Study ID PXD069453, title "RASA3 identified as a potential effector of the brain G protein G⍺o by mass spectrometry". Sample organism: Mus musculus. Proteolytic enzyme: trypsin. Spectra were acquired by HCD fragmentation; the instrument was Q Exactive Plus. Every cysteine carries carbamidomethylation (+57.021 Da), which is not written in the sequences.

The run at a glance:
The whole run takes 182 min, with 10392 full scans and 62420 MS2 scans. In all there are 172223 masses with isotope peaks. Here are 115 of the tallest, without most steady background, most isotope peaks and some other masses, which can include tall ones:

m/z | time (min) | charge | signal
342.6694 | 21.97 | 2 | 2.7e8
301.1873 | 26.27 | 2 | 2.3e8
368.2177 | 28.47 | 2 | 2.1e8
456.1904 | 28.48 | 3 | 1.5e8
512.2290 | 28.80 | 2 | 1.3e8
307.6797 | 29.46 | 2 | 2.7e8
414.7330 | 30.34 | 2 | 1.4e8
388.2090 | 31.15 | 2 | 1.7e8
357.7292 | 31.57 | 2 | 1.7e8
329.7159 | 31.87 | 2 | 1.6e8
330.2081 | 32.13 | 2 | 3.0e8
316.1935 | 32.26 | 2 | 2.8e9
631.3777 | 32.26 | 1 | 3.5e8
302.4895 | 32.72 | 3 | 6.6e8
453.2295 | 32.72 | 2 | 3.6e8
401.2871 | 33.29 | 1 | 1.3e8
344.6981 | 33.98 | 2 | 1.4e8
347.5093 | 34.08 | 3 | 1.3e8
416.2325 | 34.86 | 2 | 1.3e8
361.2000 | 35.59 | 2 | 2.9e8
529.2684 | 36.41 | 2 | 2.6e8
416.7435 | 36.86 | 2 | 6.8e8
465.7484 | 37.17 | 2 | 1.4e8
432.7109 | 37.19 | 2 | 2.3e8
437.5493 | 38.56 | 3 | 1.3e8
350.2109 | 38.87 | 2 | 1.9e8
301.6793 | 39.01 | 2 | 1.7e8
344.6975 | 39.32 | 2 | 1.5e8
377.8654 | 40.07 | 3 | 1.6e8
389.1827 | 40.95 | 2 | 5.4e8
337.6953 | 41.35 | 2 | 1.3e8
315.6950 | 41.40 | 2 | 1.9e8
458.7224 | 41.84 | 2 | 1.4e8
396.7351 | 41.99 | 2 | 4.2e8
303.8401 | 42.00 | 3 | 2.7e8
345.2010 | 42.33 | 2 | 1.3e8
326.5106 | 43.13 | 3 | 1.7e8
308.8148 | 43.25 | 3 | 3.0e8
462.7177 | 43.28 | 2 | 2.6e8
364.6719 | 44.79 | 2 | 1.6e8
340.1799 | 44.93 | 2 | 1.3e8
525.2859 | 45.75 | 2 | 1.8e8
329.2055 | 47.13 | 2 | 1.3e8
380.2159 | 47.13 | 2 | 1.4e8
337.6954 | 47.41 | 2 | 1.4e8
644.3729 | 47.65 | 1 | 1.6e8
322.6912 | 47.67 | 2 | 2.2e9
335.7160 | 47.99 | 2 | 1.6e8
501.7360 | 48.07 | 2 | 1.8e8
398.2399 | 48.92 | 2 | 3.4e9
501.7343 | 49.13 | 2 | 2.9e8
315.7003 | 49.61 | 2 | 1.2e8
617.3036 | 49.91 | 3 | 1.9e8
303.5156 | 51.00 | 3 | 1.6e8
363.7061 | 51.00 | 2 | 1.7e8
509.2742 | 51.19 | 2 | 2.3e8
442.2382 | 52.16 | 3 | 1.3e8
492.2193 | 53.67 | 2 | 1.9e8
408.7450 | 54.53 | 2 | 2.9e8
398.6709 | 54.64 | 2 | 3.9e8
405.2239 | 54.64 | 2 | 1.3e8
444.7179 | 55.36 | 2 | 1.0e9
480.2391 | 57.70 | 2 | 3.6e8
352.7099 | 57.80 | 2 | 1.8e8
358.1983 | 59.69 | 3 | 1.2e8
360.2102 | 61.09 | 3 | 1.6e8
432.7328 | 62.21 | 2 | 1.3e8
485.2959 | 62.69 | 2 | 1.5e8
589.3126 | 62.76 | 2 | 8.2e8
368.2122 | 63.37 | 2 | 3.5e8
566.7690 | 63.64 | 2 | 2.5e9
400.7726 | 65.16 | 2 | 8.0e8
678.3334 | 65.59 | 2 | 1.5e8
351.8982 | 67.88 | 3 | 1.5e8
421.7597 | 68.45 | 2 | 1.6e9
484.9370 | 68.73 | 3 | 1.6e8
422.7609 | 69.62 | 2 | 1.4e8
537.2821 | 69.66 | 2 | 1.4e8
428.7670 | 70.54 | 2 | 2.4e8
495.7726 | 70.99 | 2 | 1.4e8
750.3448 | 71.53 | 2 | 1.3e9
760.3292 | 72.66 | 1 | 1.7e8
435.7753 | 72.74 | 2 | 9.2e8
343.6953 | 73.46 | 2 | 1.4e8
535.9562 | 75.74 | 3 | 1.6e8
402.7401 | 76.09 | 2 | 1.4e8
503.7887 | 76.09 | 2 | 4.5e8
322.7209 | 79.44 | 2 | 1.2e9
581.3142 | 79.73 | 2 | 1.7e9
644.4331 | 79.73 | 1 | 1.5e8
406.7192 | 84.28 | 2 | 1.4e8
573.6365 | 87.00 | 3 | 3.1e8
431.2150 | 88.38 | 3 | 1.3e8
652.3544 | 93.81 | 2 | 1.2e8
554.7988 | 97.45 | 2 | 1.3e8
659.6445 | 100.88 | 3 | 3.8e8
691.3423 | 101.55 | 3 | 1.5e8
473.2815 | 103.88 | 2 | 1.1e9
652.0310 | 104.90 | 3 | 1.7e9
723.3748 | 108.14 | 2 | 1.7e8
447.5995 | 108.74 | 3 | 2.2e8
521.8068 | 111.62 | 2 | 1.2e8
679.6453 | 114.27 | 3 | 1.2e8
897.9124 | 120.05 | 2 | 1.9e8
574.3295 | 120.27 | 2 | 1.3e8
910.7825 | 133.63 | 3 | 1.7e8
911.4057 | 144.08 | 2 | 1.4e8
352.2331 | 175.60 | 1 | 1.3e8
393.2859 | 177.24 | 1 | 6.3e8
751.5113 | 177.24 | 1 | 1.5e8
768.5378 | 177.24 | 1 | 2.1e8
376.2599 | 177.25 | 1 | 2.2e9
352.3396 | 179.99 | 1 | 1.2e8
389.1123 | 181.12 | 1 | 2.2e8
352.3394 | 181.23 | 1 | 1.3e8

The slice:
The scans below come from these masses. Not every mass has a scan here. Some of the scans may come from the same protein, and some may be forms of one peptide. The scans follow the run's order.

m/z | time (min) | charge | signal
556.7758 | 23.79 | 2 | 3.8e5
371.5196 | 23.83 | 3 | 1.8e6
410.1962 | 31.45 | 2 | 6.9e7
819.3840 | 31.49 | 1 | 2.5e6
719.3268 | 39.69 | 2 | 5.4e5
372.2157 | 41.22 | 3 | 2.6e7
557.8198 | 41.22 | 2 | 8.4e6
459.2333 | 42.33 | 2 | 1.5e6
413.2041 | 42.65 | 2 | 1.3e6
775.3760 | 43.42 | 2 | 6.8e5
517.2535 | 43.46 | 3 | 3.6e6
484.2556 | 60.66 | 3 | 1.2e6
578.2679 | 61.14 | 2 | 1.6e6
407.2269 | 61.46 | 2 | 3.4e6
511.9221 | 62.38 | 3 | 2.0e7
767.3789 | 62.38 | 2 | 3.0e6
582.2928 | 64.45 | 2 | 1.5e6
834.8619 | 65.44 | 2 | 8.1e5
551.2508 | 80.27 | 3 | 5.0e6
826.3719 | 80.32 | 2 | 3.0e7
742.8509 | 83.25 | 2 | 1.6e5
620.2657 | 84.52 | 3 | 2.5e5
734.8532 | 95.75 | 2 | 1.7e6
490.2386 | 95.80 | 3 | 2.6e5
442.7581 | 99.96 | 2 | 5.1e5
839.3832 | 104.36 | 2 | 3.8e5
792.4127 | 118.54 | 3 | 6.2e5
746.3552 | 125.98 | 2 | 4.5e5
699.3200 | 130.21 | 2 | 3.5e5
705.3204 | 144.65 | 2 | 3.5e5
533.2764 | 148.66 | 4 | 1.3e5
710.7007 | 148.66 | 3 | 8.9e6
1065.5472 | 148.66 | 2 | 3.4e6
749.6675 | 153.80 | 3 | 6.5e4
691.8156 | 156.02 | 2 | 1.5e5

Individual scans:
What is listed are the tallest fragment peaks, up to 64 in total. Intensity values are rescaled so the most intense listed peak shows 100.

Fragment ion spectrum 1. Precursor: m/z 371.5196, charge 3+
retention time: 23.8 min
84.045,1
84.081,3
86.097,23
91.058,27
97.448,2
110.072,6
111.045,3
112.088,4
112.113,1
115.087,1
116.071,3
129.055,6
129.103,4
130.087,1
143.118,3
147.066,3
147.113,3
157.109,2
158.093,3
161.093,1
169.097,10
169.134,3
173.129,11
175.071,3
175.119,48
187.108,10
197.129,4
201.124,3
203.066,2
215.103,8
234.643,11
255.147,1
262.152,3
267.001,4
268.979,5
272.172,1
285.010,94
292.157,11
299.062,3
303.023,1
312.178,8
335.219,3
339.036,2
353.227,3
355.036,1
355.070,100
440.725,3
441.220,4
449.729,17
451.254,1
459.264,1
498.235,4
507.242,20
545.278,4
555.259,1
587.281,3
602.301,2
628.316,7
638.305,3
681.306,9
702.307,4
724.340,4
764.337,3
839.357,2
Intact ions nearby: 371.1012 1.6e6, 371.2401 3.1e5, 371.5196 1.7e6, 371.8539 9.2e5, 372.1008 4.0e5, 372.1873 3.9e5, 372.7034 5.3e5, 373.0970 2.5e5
Fragment ions:
175.119  y1
312.178  y2
234.643  y3²⁺
292.157  y4²⁺
449.729  y7²⁺
507.242  y8²⁺
215.103  b2
157.109  y1-H2O
158.093  y1-NH3
451.254  y3-NH3
681.306  y5-NH3
440.725  y7-H2O²⁺
441.220  y7-NH3²⁺
498.235  y8-H2O²⁺
187.108  a2
86.097  immonium L/I
110.072  immonium H
112.088  immonium R-NH3
Interpretation: VDSIDDRHR, 99%
Protein: Spectrin beta chain, non-erythrocytic 1 (Sptbn1, Q62261)

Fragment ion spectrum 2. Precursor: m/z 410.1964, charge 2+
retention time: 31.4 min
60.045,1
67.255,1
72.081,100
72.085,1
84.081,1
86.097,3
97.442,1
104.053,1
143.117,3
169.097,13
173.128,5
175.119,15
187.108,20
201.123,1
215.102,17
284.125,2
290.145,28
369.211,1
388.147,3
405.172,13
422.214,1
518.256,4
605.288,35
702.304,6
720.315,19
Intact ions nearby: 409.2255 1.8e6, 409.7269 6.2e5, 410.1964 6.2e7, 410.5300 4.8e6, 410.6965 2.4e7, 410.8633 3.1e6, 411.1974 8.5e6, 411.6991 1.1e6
Fragment ions:
175.119  y1
290.145  y2
405.172  y3
518.256  y4
605.288  y5
720.315  y6
215.102  b2
388.147  y3-NH3
702.304  y6-H2O
284.125  b3-H2O
187.108  a2
173.128  int. SI-CO
201.123  int. SI
60.045  immonium S
72.081  immonium V
86.097  immonium L/I
Interpretation: VDSIDDR, 99%
Protein: Spectrin beta chain, non-erythrocytic 1 (Sptbn1, Q62261)

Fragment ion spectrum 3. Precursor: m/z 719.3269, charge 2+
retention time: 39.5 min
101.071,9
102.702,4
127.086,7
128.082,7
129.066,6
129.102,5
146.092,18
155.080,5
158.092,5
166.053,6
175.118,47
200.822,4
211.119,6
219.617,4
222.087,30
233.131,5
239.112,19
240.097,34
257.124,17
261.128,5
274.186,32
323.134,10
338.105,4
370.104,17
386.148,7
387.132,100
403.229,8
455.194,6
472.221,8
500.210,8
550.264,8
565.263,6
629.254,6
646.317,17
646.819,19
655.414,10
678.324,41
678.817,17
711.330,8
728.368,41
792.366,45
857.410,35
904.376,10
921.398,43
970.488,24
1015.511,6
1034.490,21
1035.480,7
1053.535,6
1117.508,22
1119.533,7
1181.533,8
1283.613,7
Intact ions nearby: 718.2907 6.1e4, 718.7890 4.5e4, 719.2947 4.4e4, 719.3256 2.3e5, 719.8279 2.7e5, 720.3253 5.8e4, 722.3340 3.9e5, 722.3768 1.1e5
Fragment ions:
175.118  y1
274.186  y2
403.229  y3
550.264  y4
678.324  y5
792.366  y6
921.398  y7
1034.490  y8
1181.533  y9
257.124  b2
158.092  y1-NH3
728.368  y6-CH4SO
857.410  y7-CH4SO
904.376  y7-NH3
970.488  y8-CH4SO
239.112  b2-H2O
240.097  b2-NH3
386.148  b3-H2O
387.132  b3-NH3
629.254  b5-NH3
101.071  a1
233.131  int. M[Oxidation]L-CO
261.128  int. M[Oxidation]L
Interpretation: QQM[Oxidation]LENQM[Oxidation]EVR, 99%
Protein: Spectrin beta chain, non-erythrocytic 1 (Sptbn1, Q62261)

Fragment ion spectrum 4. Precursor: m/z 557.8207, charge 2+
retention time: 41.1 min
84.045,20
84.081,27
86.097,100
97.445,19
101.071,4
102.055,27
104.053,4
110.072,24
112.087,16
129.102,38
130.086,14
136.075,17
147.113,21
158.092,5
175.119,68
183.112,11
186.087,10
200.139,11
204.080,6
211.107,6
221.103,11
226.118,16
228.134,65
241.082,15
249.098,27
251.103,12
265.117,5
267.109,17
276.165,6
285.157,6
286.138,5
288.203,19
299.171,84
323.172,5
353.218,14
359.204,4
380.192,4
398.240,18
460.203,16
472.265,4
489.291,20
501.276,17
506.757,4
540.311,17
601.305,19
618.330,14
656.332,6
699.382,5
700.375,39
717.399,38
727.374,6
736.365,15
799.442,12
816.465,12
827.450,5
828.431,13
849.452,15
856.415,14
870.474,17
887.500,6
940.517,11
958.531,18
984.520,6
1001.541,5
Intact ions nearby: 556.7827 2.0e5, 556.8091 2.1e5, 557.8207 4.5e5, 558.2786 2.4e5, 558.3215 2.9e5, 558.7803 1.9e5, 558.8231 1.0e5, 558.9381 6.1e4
Fragment ions:
175.119  y1
489.291  y4
618.330  y5
717.399  y6
359.204  y6²⁺
816.465  y7
887.500  y8
1001.541  y9
501.276  y9²⁺
228.134  b2
299.171  b3
398.240  b4
940.517  b9
158.092  y1-NH3
472.265  y4-NH3
601.305  y5-NH3
699.382  y6-H2O
700.375  y6-NH3
799.442  y7-NH3
870.474  y8-NH3
984.520  y9-NH3
211.107  b2-NH3
200.139  a2
186.087  int. NA
285.157  int. NAV
84.045  immonium E-H2O
86.097  immonium L/I
102.055  immonium E
112.087  immonium R-NH3
Interpretation: INAVVETGRR, 99%
Protein: Spectrin beta chain, non-erythrocytic 1 (Sptbn1, Q62261)

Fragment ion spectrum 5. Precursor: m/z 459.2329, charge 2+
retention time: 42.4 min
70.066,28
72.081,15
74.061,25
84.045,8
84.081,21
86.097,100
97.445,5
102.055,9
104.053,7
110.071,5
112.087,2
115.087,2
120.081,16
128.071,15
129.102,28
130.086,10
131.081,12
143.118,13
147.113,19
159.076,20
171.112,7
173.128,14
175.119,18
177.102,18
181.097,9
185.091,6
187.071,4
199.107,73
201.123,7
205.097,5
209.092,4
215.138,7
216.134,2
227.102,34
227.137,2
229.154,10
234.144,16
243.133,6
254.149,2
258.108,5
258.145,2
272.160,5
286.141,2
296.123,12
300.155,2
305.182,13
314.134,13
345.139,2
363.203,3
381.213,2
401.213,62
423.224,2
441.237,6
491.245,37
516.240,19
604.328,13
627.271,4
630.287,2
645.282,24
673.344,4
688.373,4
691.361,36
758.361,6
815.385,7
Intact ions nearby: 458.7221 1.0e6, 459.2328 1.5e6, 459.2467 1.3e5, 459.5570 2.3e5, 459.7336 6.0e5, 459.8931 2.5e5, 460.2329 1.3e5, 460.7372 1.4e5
Fragment ions:
147.113  y1
234.144  y2
305.182  y3
491.245  y5
604.328  y6
691.361  y7
227.102  b2
314.134  b3
129.102  y1-H2O
130.086  y1-NH3
216.134  y2-H2O
673.344  y7-H2O
209.092  b2-H2O
296.123  b3-H2O
128.071  a1
199.107  a2
286.141  a3
131.081  int. AS-CO
143.118  int. LG-CO
159.076  int. AS
171.112  int. LG
173.128  int. SL-CO
187.071  int. GE
201.123  int. SL
254.149  int. ASL-H2O
258.108  int. GEA
258.145  int. SLG
272.160  int. ASL
300.155  int. LGE
345.139  int. GEAS
84.045  immonium E-H2O
84.081  immonium K-NH3
86.097  immonium L/I
102.055  immonium E
Interpretation: [Delta:H(2)C(2)]-EASLGEASK, 85%; alternatively none of these, 15%
Protein: Spectrin beta chain, non-erythrocytic 1 (Sptbn1, Q62261)

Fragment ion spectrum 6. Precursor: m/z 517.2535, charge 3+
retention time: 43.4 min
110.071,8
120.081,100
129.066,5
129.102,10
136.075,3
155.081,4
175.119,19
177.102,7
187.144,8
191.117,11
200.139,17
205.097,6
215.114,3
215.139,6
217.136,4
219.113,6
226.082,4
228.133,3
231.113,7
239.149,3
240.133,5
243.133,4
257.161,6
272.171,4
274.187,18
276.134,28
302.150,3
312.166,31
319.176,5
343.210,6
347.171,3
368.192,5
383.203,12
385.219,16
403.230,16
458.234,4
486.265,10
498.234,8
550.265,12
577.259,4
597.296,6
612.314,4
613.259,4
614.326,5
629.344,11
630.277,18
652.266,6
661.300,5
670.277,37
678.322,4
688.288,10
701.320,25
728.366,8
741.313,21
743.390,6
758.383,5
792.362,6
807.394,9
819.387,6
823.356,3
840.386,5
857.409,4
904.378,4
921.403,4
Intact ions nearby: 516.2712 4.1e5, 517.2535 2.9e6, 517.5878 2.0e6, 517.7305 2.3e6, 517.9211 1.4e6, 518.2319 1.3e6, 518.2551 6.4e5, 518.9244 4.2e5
Relative to scan 3, this peptide measures about 112.10 Da heavier. Recurring here: scan 3's y1, y2, y3, y4, y5, y6 and y7.
Fragment ions:
175.119  y1
274.187  y2
403.230  y3
550.265  y4
678.322  y5
792.362  y6
921.403  y7
257.161  b2
385.219  b3
629.344  b5
758.383  b6
486.265  y4-CH4SO
614.326  y5-CH4SO
661.300  y5-NH3
728.366  y6-CH4SO
857.409  y7-CH4SO
904.378  y7-NH3
239.149  b2-H2O
240.133  b2-NH3
120.081  b2-H2O²⁺
368.192  b3-NH3
612.314  b5-NH3
630.277  b10-NH3²⁺
Interpretation: KQQMLENQM[Oxidation]EVR, 99%
Protein: Spectrin beta chain, non-erythrocytic 1 (Sptbn1, Q62261)

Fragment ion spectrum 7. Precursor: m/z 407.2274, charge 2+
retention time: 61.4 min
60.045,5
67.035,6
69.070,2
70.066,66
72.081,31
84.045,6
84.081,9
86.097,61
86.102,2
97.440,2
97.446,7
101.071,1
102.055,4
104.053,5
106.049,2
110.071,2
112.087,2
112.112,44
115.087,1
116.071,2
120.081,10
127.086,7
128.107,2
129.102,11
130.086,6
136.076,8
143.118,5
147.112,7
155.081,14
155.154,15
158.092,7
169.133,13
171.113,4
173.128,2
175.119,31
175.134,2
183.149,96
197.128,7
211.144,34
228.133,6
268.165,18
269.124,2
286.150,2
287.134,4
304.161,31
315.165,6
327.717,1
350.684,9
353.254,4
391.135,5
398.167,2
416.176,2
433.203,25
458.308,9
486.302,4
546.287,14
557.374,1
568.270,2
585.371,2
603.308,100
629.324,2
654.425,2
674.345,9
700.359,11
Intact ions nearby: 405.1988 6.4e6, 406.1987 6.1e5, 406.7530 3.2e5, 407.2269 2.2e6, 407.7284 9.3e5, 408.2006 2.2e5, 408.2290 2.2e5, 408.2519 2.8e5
Fragment ions:
175.119  y1
304.161  y2
433.203  y3
546.287  y4
603.308  y5
674.345  y6
211.144  b2
268.165  b3
158.092  y1-NH3
286.150  y2-H2O
287.134  y2-NH3
416.176  y3-NH3
112.112  a1
183.149  a2
143.118  int. GI-CO
171.113  int. GI
84.045  immonium E-H2O
86.097  immonium L/I
102.055  immonium E
112.087  immonium R-NH3
Interpretation: [Delta:H(2)C(2)]-LAGIEER, 85%; alternatively none of these, 15%
Protein: Spectrin beta chain, non-erythrocytic 1 (Sptbn1, Q62261)

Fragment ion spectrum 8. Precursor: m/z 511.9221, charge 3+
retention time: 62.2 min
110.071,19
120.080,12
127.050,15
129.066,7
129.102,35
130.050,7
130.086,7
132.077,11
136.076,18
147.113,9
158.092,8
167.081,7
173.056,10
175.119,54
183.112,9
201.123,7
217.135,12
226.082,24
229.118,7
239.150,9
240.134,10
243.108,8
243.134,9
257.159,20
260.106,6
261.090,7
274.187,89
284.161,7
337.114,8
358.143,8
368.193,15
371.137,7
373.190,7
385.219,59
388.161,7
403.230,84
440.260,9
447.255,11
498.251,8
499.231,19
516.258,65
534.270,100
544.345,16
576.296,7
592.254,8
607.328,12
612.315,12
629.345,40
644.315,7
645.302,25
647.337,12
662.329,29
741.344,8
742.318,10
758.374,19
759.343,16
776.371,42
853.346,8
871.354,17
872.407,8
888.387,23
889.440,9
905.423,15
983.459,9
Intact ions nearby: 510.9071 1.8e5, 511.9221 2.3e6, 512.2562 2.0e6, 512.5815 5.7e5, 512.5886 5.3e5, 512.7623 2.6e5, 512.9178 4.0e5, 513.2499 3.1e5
Against scan 6, this peptide measures about 15.99 Da lighter. Recurring here: that scan's b2, b3, b5, y1, y2 and y3. Moved by the same mass: scan 6's y4 to 534.270, y5 to 662.329, y6 to 776.371, y7 to 905.423.
Fragment ions:
175.119  y1
274.187  y2
403.230  y3
534.270  y4
662.329  y5
776.371  y6
905.423  y7
257.159  b2
385.219  b3
516.258  b4
629.345  b5
158.092  y1-NH3
644.315  y5-H2O
645.302  y5-NH3
759.343  y6-NH3
888.387  y7-NH3
239.150  b2-H2O
240.134  b2-NH3
120.080  b2-H2O²⁺
368.193  b3-NH3
498.251  b4-H2O
499.231  b4-NH3
612.315  b5-NH3
983.459  b8-NH3
201.123  int. EV-CO
229.118  int. EV
243.108  int. NQ
243.134  int. LE
260.106  int. QM
261.090  int. ME
373.190  int. QML
388.161  int. QQM
Interpretation: KQQMLENQMEVR, 99%
Protein: Spectrin beta chain, non-erythrocytic 1 (Sptbn1, Q62261)

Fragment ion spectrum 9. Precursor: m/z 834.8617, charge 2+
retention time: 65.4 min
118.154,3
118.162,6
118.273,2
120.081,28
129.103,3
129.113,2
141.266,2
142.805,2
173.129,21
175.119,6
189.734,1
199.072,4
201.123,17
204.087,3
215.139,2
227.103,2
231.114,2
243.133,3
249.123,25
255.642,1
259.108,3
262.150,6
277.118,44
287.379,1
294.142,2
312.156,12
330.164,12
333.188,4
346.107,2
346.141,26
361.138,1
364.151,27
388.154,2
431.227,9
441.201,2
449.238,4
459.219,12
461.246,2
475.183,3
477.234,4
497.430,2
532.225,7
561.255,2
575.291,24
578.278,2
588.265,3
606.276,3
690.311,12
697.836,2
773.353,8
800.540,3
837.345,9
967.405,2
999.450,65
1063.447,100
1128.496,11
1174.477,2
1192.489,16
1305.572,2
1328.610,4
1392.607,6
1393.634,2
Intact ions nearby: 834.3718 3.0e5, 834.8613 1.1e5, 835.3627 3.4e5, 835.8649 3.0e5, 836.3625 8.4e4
Fragment ions:
175.119  y1
262.150  y2
333.188  y3
461.246  y4
575.291  y5
690.311  y6
837.345  y7
1063.447  y9
532.225  y9²⁺
1192.489  y10
1305.572  y11
1392.607  y12
277.118  b2
364.151  b3
477.234  b4
606.276  b5
773.353  y7-CH4SO
475.183  y8-NH3²⁺
999.450  y9-CH4SO
1128.496  y10-CH4SO
1174.477  y10-H2O
1328.610  y12-CH4SO
259.108  b2-H2O
346.141  b3-H2O
459.219  b4-H2O
588.265  b5-H2O
249.123  a2
449.238  a4
578.278  a5
173.129  int. SL-CO
201.123  int. SL
215.139  int. LE-CO
227.103  int. EP
243.133  int. LE
312.156  int. ESL-H2O
330.164  int. ESL
120.081  immonium F
129.113  immonium R
Interpretation: FESLEPEM[Oxidation]N[Deamidated]NQASR, 95%
Protein: Spectrin beta chain, non-erythrocytic 1 (Sptbn1, Q62261)

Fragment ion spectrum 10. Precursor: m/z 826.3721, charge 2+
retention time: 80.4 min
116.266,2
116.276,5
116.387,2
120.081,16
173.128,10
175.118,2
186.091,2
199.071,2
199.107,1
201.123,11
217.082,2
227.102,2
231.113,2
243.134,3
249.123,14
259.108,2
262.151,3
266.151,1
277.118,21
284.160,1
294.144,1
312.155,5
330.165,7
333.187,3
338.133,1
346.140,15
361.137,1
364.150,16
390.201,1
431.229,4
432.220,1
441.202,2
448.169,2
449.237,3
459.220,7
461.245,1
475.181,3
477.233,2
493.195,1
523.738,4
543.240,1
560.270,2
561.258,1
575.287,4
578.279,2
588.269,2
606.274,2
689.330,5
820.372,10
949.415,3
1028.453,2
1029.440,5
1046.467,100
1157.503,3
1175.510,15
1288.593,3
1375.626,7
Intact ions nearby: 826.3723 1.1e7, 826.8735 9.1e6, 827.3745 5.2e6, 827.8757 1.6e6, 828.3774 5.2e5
Relative to scan 9, this peptide measures about 16.98 Da lighter. Recurring here: scan 9's b3, b4, b5, y1, y2, y3, y4 and y5. Moved by the same mass, divided by the ion's charge: scan 9's y7 to 820.372, y9 to 1046.467, y9²⁺ to 523.738, y10 to 1175.510, y11 to 1288.593.
Fragment ions:
175.118  y1
262.151  y2
333.187  y3
461.245  y4
575.287  y5
689.330  y6
820.372  y7
949.415  y8
1046.467  y9
523.738  y9²⁺
1175.510  y10
1288.593  y11
1375.626  y12
277.118  b2
364.150  b3
477.233  b4
606.274  b5
1028.453  y9-H2O
1029.440  y9-NH3
1157.503  y10-H2O
259.108  b2-H2O
346.140  b3-H2O
459.220  b4-H2O
249.123  a2
449.237  a4
578.279  a5
173.128  int. SL-CO
199.071  int. ES-H2O
199.107  int. EP-CO
201.123  int. SL
217.082  int. ES
227.102  int. EP
243.134  int. LE
312.155  int. ESL-H2O
330.165  int. ESL
120.081  immonium F
Interpretation: FESLEPEMNNQASR, 99%
Protein: Spectrin beta chain, non-erythrocytic 1 (Sptbn1, Q62261)

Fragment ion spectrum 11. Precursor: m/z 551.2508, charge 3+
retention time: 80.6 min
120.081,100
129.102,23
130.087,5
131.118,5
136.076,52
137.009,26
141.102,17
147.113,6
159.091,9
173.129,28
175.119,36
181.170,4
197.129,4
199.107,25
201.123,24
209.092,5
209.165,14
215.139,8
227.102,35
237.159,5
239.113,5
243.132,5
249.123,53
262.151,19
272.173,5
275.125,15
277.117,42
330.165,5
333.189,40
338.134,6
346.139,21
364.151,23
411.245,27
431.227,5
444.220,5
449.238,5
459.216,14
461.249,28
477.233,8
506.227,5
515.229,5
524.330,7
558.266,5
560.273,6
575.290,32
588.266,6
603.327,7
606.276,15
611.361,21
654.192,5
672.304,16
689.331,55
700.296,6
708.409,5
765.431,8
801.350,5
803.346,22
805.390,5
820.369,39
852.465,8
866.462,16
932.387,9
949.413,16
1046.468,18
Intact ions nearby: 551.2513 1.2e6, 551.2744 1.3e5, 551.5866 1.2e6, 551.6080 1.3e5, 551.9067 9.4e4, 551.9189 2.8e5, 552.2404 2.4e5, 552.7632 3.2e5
The same neutral mass as scan 10, in a different charge state and at about the same time. The peaks in common include that scan's y2, y3, y4, y5, y6, y7, y8 and y9.
Fragment ions:
175.119  y1
262.151  y2
333.189  y3
461.249  y4
575.290  y5
689.331  y6
820.369  y7
949.413  y8
1046.468  y9
588.266  y10²⁺
459.216  y12³⁺
277.117  b2
364.151  b3
477.233  b4
606.276  b5
444.220  y4-NH3
558.266  y5-NH3
672.304  y6-NH3
803.346  y7-NH3
932.387  y8-NH3
515.229  y9-NH3²⁺
346.139  b3-H2O
249.123  a2
449.238  a4
173.129  int. SL-CO
199.107  int. EP-CO
201.123  int. SL
209.092  int. EP-H2O
215.139  int. LE-CO
227.102  int. EP
243.132  int. LE
330.165  int. ESL
120.081  immonium F
Interpretation: FESLEPEMNNQASR, 99%
Protein: Spectrin beta chain, non-erythrocytic 1 (Sptbn1, Q62261)

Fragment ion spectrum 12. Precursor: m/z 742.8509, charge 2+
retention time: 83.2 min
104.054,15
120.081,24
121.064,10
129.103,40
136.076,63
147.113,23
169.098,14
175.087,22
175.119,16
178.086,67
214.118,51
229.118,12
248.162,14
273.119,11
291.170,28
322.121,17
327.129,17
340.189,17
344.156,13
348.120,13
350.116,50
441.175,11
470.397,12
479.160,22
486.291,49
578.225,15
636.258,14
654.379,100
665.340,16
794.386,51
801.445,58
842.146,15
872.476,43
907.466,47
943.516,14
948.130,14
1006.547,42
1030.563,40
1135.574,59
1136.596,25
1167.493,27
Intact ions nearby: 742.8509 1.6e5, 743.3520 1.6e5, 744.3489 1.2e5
Fragment ions:
147.113  y1
248.162  y2
665.340  y6
794.386  y7
907.466  y8
1006.547  y9
1135.574  y10
350.116  b2
479.160  b3
578.225  b4
129.103  y1-H2O
322.121  a2
104.054  immonium M
Interpretation: M[Oxidation]W[Oxidation]EVLESTTQTK, 90%
Protein: Spectrin beta chain, non-erythrocytic 1 (Sptbn1, Q62261)

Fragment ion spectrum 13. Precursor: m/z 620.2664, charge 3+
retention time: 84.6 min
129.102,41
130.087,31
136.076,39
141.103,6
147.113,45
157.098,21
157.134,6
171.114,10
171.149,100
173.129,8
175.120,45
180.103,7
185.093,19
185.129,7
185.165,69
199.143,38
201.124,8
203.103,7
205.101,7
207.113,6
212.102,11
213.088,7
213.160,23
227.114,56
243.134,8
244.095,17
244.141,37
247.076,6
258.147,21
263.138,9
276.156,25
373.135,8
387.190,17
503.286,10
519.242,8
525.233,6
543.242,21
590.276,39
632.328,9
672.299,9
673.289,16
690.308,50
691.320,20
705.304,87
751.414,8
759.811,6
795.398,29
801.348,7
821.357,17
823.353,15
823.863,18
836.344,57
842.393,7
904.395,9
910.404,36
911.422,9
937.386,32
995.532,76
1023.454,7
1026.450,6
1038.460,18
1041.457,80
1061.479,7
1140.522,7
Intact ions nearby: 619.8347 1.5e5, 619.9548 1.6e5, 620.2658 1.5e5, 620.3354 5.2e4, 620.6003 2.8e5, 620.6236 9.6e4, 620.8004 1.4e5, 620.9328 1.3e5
Fragment ions:
147.113  y1
276.156  y2
203.103  y3²⁺
519.242  y4
590.276  y5
705.304  y6
836.344  y7
937.386  y8
1038.460  y9
171.114  b1
543.242  b4
690.308  b5
821.357  b6
1023.454  b8
129.102  y1-H2O
130.087  y1-NH3
258.147  y2-H2O
387.190  y3-H2O
525.233  b4-H2O
672.299  b5-H2O
673.289  b5-NH3
904.395  b7-H2O
373.135  int. QED
Interpretation: [Acetyl]-KQEDFMTTMDANEEK, 85%; alternatively none of these, 15%
Protein: Spectrin beta chain, non-erythrocytic 1 (Sptbn1, Q62261)

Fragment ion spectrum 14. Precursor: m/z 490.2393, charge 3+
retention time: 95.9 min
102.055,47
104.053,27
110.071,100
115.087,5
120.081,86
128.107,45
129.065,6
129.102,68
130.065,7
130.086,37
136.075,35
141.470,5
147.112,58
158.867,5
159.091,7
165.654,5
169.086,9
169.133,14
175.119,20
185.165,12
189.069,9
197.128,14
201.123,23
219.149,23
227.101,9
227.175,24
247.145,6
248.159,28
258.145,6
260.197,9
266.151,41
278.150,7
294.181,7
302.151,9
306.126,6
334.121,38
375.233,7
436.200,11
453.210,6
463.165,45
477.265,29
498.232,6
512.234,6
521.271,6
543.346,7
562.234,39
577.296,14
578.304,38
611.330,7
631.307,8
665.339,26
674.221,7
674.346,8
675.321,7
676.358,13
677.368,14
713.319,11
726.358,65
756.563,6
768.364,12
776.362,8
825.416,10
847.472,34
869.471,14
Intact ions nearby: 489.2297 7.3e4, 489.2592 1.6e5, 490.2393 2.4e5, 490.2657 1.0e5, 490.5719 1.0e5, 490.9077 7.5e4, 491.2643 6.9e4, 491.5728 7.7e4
Against scan 12, this peptide measures about 15.99 Da lighter. Recurring here: scan 12's y1, y2 and y6. Moved by the same mass: scan 12's b2 to 334.121, b3 to 463.165, b4 to 562.234.
Fragment ions:
147.112  y1
248.159  y2
477.265  y4
578.304  y5
665.339  y6
334.121  b2
463.165  b3
562.234  b4
675.321  b5
129.102  y1-H2O
130.086  y1-NH3
498.232  b4-CH4SO
306.126  a2
102.055  immonium E
104.053  immonium M
159.091  immonium W
Interpretation: M[Oxidation]WEVLESTTQTK, 98%
Protein: Spectrin beta chain, non-erythrocytic 1 (Sptbn1, Q62261)

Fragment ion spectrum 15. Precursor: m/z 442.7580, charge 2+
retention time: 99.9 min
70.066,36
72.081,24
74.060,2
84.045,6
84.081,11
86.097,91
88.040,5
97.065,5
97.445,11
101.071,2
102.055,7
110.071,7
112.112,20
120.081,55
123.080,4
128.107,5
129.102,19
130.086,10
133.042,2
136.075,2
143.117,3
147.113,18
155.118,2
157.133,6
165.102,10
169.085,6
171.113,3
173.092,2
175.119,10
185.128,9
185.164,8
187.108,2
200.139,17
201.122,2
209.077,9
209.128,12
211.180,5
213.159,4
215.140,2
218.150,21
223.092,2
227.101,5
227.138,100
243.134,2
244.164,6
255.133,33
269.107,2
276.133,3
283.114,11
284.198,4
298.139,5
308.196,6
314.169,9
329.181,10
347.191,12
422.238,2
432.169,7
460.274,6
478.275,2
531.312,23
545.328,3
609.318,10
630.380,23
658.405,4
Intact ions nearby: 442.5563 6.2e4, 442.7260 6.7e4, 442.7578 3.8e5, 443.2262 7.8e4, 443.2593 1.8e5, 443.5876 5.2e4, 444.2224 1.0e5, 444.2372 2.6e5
Fragment ions:
147.113  y1
218.150  y2
347.191  y3
460.274  y4
531.312  y5
630.380  y6
255.133  b2
129.102  y1-H2O
130.086  y1-NH3
200.139  y2-H2O
201.122  y2-NH3
329.181  y3-H2O
227.138  a2
143.117  int. VA-CO
157.133  int. AI-CO
171.113  int. VA
185.128  int. AI
185.164  int. LV-CO
213.159  int. LV
215.140  int. IE-CO
243.134  int. IE
284.198  int. LVA
314.169  int. AIE
72.081  immonium V
84.045  immonium E-H2O
84.081  immonium K-NH3
86.097  immonium L/I
88.040  immonium D
102.055  immonium E
Interpretation: [Delta:H(2)C(2)]-DLVAIEAK, 85%; alternatively none of these, 15%
Protein: Spectrin beta chain, non-erythrocytic 1 (Sptbn1, Q62261)

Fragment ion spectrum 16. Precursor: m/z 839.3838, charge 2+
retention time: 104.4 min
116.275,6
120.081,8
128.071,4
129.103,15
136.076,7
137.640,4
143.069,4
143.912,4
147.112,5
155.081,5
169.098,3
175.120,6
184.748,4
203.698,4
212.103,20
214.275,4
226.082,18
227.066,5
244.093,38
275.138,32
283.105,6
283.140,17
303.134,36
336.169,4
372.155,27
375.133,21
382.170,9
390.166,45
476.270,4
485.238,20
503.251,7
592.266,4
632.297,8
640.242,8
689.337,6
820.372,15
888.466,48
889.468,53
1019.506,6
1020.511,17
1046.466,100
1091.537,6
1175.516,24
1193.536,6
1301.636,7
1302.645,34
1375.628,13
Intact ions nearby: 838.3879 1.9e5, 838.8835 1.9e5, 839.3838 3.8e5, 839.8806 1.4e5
Against scan 11, this peptide measures about 26.02 Da heavier. Recurring here: that scan's y1, y6, y7 and y9. Shifted by that mass: that scan's b2 to 303.134, b3 to 390.166, b4 to 503.251, b5 to 632.297.
Fragment ions:
175.120  y1
689.337  y6
820.372  y7
1046.466  y9
1175.516  y10
1375.628  y12
303.134  b2
390.166  b3
503.251  b4
632.297  b5
372.155  b3-H2O
485.238  b4-H2O
275.138  a2
375.133  int. EMN
120.081  immonium F
Interpretation: [Delta:H(2)C(2)]-FESLEPEMNNQASR, 85%; alternatively none of these, 15%
Protein: Spectrin beta chain, non-erythrocytic 1 (Sptbn1, Q62261)

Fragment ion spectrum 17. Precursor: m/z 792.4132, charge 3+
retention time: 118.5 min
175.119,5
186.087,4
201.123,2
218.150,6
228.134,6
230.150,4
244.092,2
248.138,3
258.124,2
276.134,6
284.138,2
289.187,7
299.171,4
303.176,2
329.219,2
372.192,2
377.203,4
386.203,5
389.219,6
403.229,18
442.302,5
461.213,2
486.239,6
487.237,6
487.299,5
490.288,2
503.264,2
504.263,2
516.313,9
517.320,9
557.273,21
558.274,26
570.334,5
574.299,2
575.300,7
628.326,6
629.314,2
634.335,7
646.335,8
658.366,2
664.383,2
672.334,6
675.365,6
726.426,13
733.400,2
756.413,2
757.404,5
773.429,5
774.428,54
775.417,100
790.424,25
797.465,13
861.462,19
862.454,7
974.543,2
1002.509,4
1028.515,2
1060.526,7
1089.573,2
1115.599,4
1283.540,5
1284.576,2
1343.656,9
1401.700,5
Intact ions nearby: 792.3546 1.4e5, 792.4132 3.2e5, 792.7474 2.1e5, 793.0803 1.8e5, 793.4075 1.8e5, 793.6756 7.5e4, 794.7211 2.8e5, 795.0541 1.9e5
Fragment ions:
175.119  y1
303.176  y2
487.299  y4
634.335  y5
733.400  y6
790.424  y7
861.462  y8
974.543  y9
1089.573  y10
230.150  b2
329.219  b3
442.302  b4
1002.509  b9
1115.599  b10
570.334  y5-CH4SO
726.426  y7-CH4SO
797.465  y8-CH4SO
862.454  b17-H2O²⁺
1028.515  b20-NH3²⁺
Interpretation: TKVIESTQDLGNDLAGVM[Oxidation]ALQR, 99%
Protein: Spectrin beta chain, non-erythrocytic 1 (Sptbn1, Q62261)

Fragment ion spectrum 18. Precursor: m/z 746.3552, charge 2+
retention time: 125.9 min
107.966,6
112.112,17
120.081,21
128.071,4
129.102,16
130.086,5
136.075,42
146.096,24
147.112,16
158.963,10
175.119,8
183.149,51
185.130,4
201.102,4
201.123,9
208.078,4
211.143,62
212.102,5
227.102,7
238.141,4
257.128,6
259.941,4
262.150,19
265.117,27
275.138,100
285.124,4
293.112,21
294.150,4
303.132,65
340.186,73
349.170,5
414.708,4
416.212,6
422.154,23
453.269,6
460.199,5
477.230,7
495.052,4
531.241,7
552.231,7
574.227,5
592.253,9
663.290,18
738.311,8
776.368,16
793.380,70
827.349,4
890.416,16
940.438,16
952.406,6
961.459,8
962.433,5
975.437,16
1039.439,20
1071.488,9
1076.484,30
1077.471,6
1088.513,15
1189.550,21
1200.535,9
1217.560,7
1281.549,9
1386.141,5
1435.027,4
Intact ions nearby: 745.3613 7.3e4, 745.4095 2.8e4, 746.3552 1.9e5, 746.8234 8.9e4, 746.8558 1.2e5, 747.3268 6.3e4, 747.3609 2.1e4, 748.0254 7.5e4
Fragment ions:
147.112  y1
294.150  y2
552.231  y4
738.311  y5
952.406  y7
1039.439  y8
211.143  b2
340.186  b3
453.269  b4
129.102  y1-H2O
130.086  y1-NH3
975.437  y8-CH4SO
1217.560  y10-CH4SO
112.112  a1
183.149  a2
Interpretation: [Delta:H(2)C(2)]-LAEISDVWEEM[Oxidation]K, 85%; alternatively none of these, 15%
Protein: Spectrin beta chain, non-erythrocytic 1 (Sptbn1, Q62261)

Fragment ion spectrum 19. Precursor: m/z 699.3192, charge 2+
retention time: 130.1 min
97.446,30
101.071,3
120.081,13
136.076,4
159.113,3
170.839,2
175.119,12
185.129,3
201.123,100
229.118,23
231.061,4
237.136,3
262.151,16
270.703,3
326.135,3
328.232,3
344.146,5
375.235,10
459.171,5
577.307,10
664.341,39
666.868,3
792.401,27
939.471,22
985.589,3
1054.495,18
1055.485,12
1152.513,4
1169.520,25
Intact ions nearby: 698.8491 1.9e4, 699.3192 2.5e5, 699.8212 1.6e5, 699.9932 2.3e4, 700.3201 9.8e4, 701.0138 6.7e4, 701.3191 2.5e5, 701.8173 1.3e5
Fragment ions:
175.119  y1
262.151  y2
375.235  y3
577.307  y4
664.341  y5
792.401  y6
939.471  y7
1054.495  y8
1169.520  y9
229.118  b2
344.146  b3
459.171  b4
326.135  b3-H2O
201.123  a2
231.061  int. DD
101.071  immonium Q
120.081  immonium F
Interpretation: DLDDFQSW[Oxidation]LSR, 90%
Protein: Spectrin beta chain, non-erythrocytic 1 (Sptbn1, Q62261)

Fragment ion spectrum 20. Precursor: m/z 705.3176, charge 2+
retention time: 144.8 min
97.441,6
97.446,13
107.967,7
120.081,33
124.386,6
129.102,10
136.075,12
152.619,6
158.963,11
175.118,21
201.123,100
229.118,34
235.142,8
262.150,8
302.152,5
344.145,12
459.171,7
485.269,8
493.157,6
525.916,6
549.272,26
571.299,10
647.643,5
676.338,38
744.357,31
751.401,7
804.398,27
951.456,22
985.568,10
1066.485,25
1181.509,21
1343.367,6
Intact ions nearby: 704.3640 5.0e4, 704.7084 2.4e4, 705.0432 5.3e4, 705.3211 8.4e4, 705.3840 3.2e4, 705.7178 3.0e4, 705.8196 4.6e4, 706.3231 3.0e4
Against scan 19, this peptide measures about 12.00 Da heavier. The peaks in common include scan 19's b2, b3, b4, y1 and y2. Moved by the same mass: scan 19's y5 to 676.338, y6 to 804.398, y7 to 951.456, y8 to 1066.485, y9 to 1181.509.
Fragment ions:
175.118  y1
262.150  y2
676.338  y5
804.398  y6
951.456  y7
1066.485  y8
1181.509  y9
229.118  b2
344.145  b3
459.171  b4
201.123  a2
120.081  immonium F
Interpretation: DLDDFQS[Formyl]WLSR, 80%; alternatively none of these, 20%
Protein: Spectrin beta chain, non-erythrocytic 1 (Sptbn1, Q62261), if the peptide is right

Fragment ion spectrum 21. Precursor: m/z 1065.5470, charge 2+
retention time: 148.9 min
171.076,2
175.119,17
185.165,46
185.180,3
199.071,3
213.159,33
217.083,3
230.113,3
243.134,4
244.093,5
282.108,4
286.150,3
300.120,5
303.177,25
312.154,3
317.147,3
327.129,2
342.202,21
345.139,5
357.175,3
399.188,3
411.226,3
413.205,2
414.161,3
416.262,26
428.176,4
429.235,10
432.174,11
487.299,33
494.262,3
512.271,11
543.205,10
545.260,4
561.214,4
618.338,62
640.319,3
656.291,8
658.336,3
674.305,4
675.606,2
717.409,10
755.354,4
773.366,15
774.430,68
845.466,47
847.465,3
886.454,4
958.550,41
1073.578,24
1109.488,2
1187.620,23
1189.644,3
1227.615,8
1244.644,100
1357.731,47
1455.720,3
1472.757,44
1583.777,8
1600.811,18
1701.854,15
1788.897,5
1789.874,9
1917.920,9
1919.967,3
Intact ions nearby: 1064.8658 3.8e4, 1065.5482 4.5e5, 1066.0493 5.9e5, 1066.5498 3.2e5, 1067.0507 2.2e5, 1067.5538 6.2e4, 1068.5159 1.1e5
Compared with scan 17, this peptide measures about 245.14 Da lighter. Recurring here: that scan's y1, y2 and y4.
Fragment ions:
175.119  y1
303.177  y2
416.262  y3
487.299  y4
618.338  y5
717.409  y6
774.430  y7
845.466  y8
958.550  y9
1073.578  y10
1187.620  y11
1244.644  y12
1357.731  y13
1472.757  y14
1600.811  y15
1701.854  y16
1788.897  y17
1917.920  y18
213.159  b2
342.202  b3
429.235  b4
658.336  b6
773.366  b7
886.454  b8
286.150  y2-NH3
1227.615  y12-NH3
1455.720  y14-NH3
1583.777  y15-NH3
411.226  b4-H2O
512.271  b5-H2O
755.354  b7-H2O
185.165  a2
199.071  int. ES-H2O
217.083  int. ES
230.113  int. TQ
243.134  int. IE
244.093  int. QD
317.147  int. STQ
327.129  int. TQD-H2O
345.139  int. TQD
357.175  int. QDL
432.174  int. STQD
Interpretation: VIESTQDLGNDLAGVMALQR, 99%
Protein: Spectrin beta chain, non-erythrocytic 1 (Sptbn1, Q62261)

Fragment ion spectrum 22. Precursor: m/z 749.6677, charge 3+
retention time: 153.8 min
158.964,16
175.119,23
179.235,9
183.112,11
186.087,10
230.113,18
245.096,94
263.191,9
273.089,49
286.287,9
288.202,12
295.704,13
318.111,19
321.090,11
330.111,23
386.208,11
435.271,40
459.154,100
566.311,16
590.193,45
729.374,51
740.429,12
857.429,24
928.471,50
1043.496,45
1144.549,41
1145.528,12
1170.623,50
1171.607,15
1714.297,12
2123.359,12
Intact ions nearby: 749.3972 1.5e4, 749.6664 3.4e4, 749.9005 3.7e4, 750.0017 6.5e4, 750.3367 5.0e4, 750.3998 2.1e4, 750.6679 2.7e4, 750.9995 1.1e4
Fragment ions:
175.119  y1
288.202  y2
435.271  y3
566.311  y4
729.374  y5
857.429  y6
928.471  y7
1043.496  y8
1144.549  y9
273.089  b2
330.111  b3
459.154  b4
590.193  b5
245.096  a2
186.087  int. QG
230.113  int. TQ
318.111  int. MGE
Interpretation: [Delta:H(2)C(2)]-DMGEMVTQGQTDAQYMFLR, 90%
Protein: Spectrin beta chain, non-erythrocytic 1 (Sptbn1, Q62261)

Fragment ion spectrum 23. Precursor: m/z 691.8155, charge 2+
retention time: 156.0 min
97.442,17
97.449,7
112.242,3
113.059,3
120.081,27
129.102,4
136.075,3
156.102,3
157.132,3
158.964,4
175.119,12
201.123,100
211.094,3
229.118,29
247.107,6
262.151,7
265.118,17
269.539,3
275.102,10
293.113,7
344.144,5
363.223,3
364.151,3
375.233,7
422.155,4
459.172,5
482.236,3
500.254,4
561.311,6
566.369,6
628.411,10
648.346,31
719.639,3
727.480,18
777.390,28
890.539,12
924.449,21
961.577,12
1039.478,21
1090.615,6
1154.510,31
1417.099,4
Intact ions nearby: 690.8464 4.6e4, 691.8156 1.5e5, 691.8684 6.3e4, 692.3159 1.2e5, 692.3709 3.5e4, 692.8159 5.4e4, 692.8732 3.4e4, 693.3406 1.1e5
Compared with scan 19, the neutral mass is about 15.01 Da lighter. The peaks in common include that scan's b2, b3, b4, y1, y2 and y3. Shifted by that mass: that scan's y6 to 777.390, y7 to 924.449, y8 to 1039.478, y9 to 1154.510.
Fragment ions:
175.119  y1
262.151  y2
375.233  y3
561.311  y4
648.346  y5
777.390  y6
924.449  y7
1039.478  y8
1154.510  y9
229.118  b2
344.144  b3
459.172  b4
201.123  a2
364.151  int. FQ[Deamidated]S
120.081  immonium F
Interpretation: DLDDFQ[Deamidated]SWLSR, 99%
Protein: Spectrin beta chain, non-erythrocytic 1 (Sptbn1, Q62261)

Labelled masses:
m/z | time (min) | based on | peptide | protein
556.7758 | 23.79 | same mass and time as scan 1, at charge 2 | VDSIDDRHR | Sptbn1
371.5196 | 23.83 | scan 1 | VDSIDDRHR | Sptbn1
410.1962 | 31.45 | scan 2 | VDSIDDR | Sptbn1
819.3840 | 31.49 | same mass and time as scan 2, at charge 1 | VDSIDDR | Sptbn1
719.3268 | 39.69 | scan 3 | QQM[Oxidation]LENQM[Oxidation]EVR | Sptbn1
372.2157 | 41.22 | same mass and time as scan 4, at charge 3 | INAVVETGRR | Sptbn1
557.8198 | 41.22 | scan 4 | INAVVETGRR | Sptbn1
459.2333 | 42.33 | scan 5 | [Delta:H(2)C(2)]-EASLGEASK | Sptbn1
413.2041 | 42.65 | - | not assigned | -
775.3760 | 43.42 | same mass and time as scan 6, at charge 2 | KQQMLENQM[Oxidation]EVR | Sptbn1
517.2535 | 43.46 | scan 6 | KQQMLENQM[Oxidation]EVR | Sptbn1
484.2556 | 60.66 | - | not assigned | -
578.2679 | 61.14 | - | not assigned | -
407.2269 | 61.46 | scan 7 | [Delta:H(2)C(2)]-LAGIEER | Sptbn1
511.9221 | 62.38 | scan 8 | KQQMLENQMEVR | Sptbn1
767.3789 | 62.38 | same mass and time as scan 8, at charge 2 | KQQMLENQMEVR | Sptbn1
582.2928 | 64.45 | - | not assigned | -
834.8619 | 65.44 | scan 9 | FESLEPEM[Oxidation]N[Deamidated]NQASR | Sptbn1
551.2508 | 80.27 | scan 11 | FESLEPEMNNQASR | Sptbn1
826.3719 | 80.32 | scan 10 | FESLEPEMNNQASR | Sptbn1
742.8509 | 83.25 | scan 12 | M[Oxidation]W[Oxidation]EVLESTTQTK | Sptbn1
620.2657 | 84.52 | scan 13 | [Acetyl]-KQEDFMTTMDANEEK | Sptbn1
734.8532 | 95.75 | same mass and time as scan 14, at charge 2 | M[Oxidation]WEVLESTTQTK | Sptbn1
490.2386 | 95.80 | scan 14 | M[Oxidation]WEVLESTTQTK | Sptbn1
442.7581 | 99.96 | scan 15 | [Delta:H(2)C(2)]-DLVAIEAK | Sptbn1
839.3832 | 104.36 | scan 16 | [Delta:H(2)C(2)]-FESLEPEMNNQASR | Sptbn1
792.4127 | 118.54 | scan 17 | TKVIESTQDLGNDLAGVM[Oxidation]ALQR | Sptbn1
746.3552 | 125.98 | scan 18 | [Delta:H(2)C(2)]-LAEISDVWEEM[Oxidation]K | Sptbn1
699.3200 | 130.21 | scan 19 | DLDDFQSW[Oxidation]LSR | Sptbn1
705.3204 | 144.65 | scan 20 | DLDDFQS[Formyl]WLSR (uncertain) | Sptbn1, if the peptide is right
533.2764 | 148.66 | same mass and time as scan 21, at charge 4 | VIESTQDLGNDLAGVMALQR | Sptbn1
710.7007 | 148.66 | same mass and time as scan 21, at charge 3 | VIESTQDLGNDLAGVMALQR | Sptbn1
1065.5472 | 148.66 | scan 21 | VIESTQDLGNDLAGVMALQR | Sptbn1
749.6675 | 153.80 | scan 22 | [Delta:H(2)C(2)]-DMGEMVTQGQTDAQYMFLR | Sptbn1
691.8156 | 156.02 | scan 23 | DLDDFQ[Deamidated]SWLSR | Sptbn1

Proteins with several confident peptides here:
- Scans 1, 2, 3, 4, 5, 6, 7, 8, 9, 10, 11, 12, 13, 14, 15, 16, 17, 18, 19, 21, 22 and 23: 16 peptides of Spectrin beta chain, non-erythrocytic 1 (Sptbn1, Q62261). These scans cover residues 824-830, 891-904, 975-996, 1004-1011, 1037-1048, 1055-1063, 1070-1080, 1123-1141, 1210-1234, 1250-1258, 1361-1372 and 1421-1432 of its 2363 residues. Scan 20 may belong here too.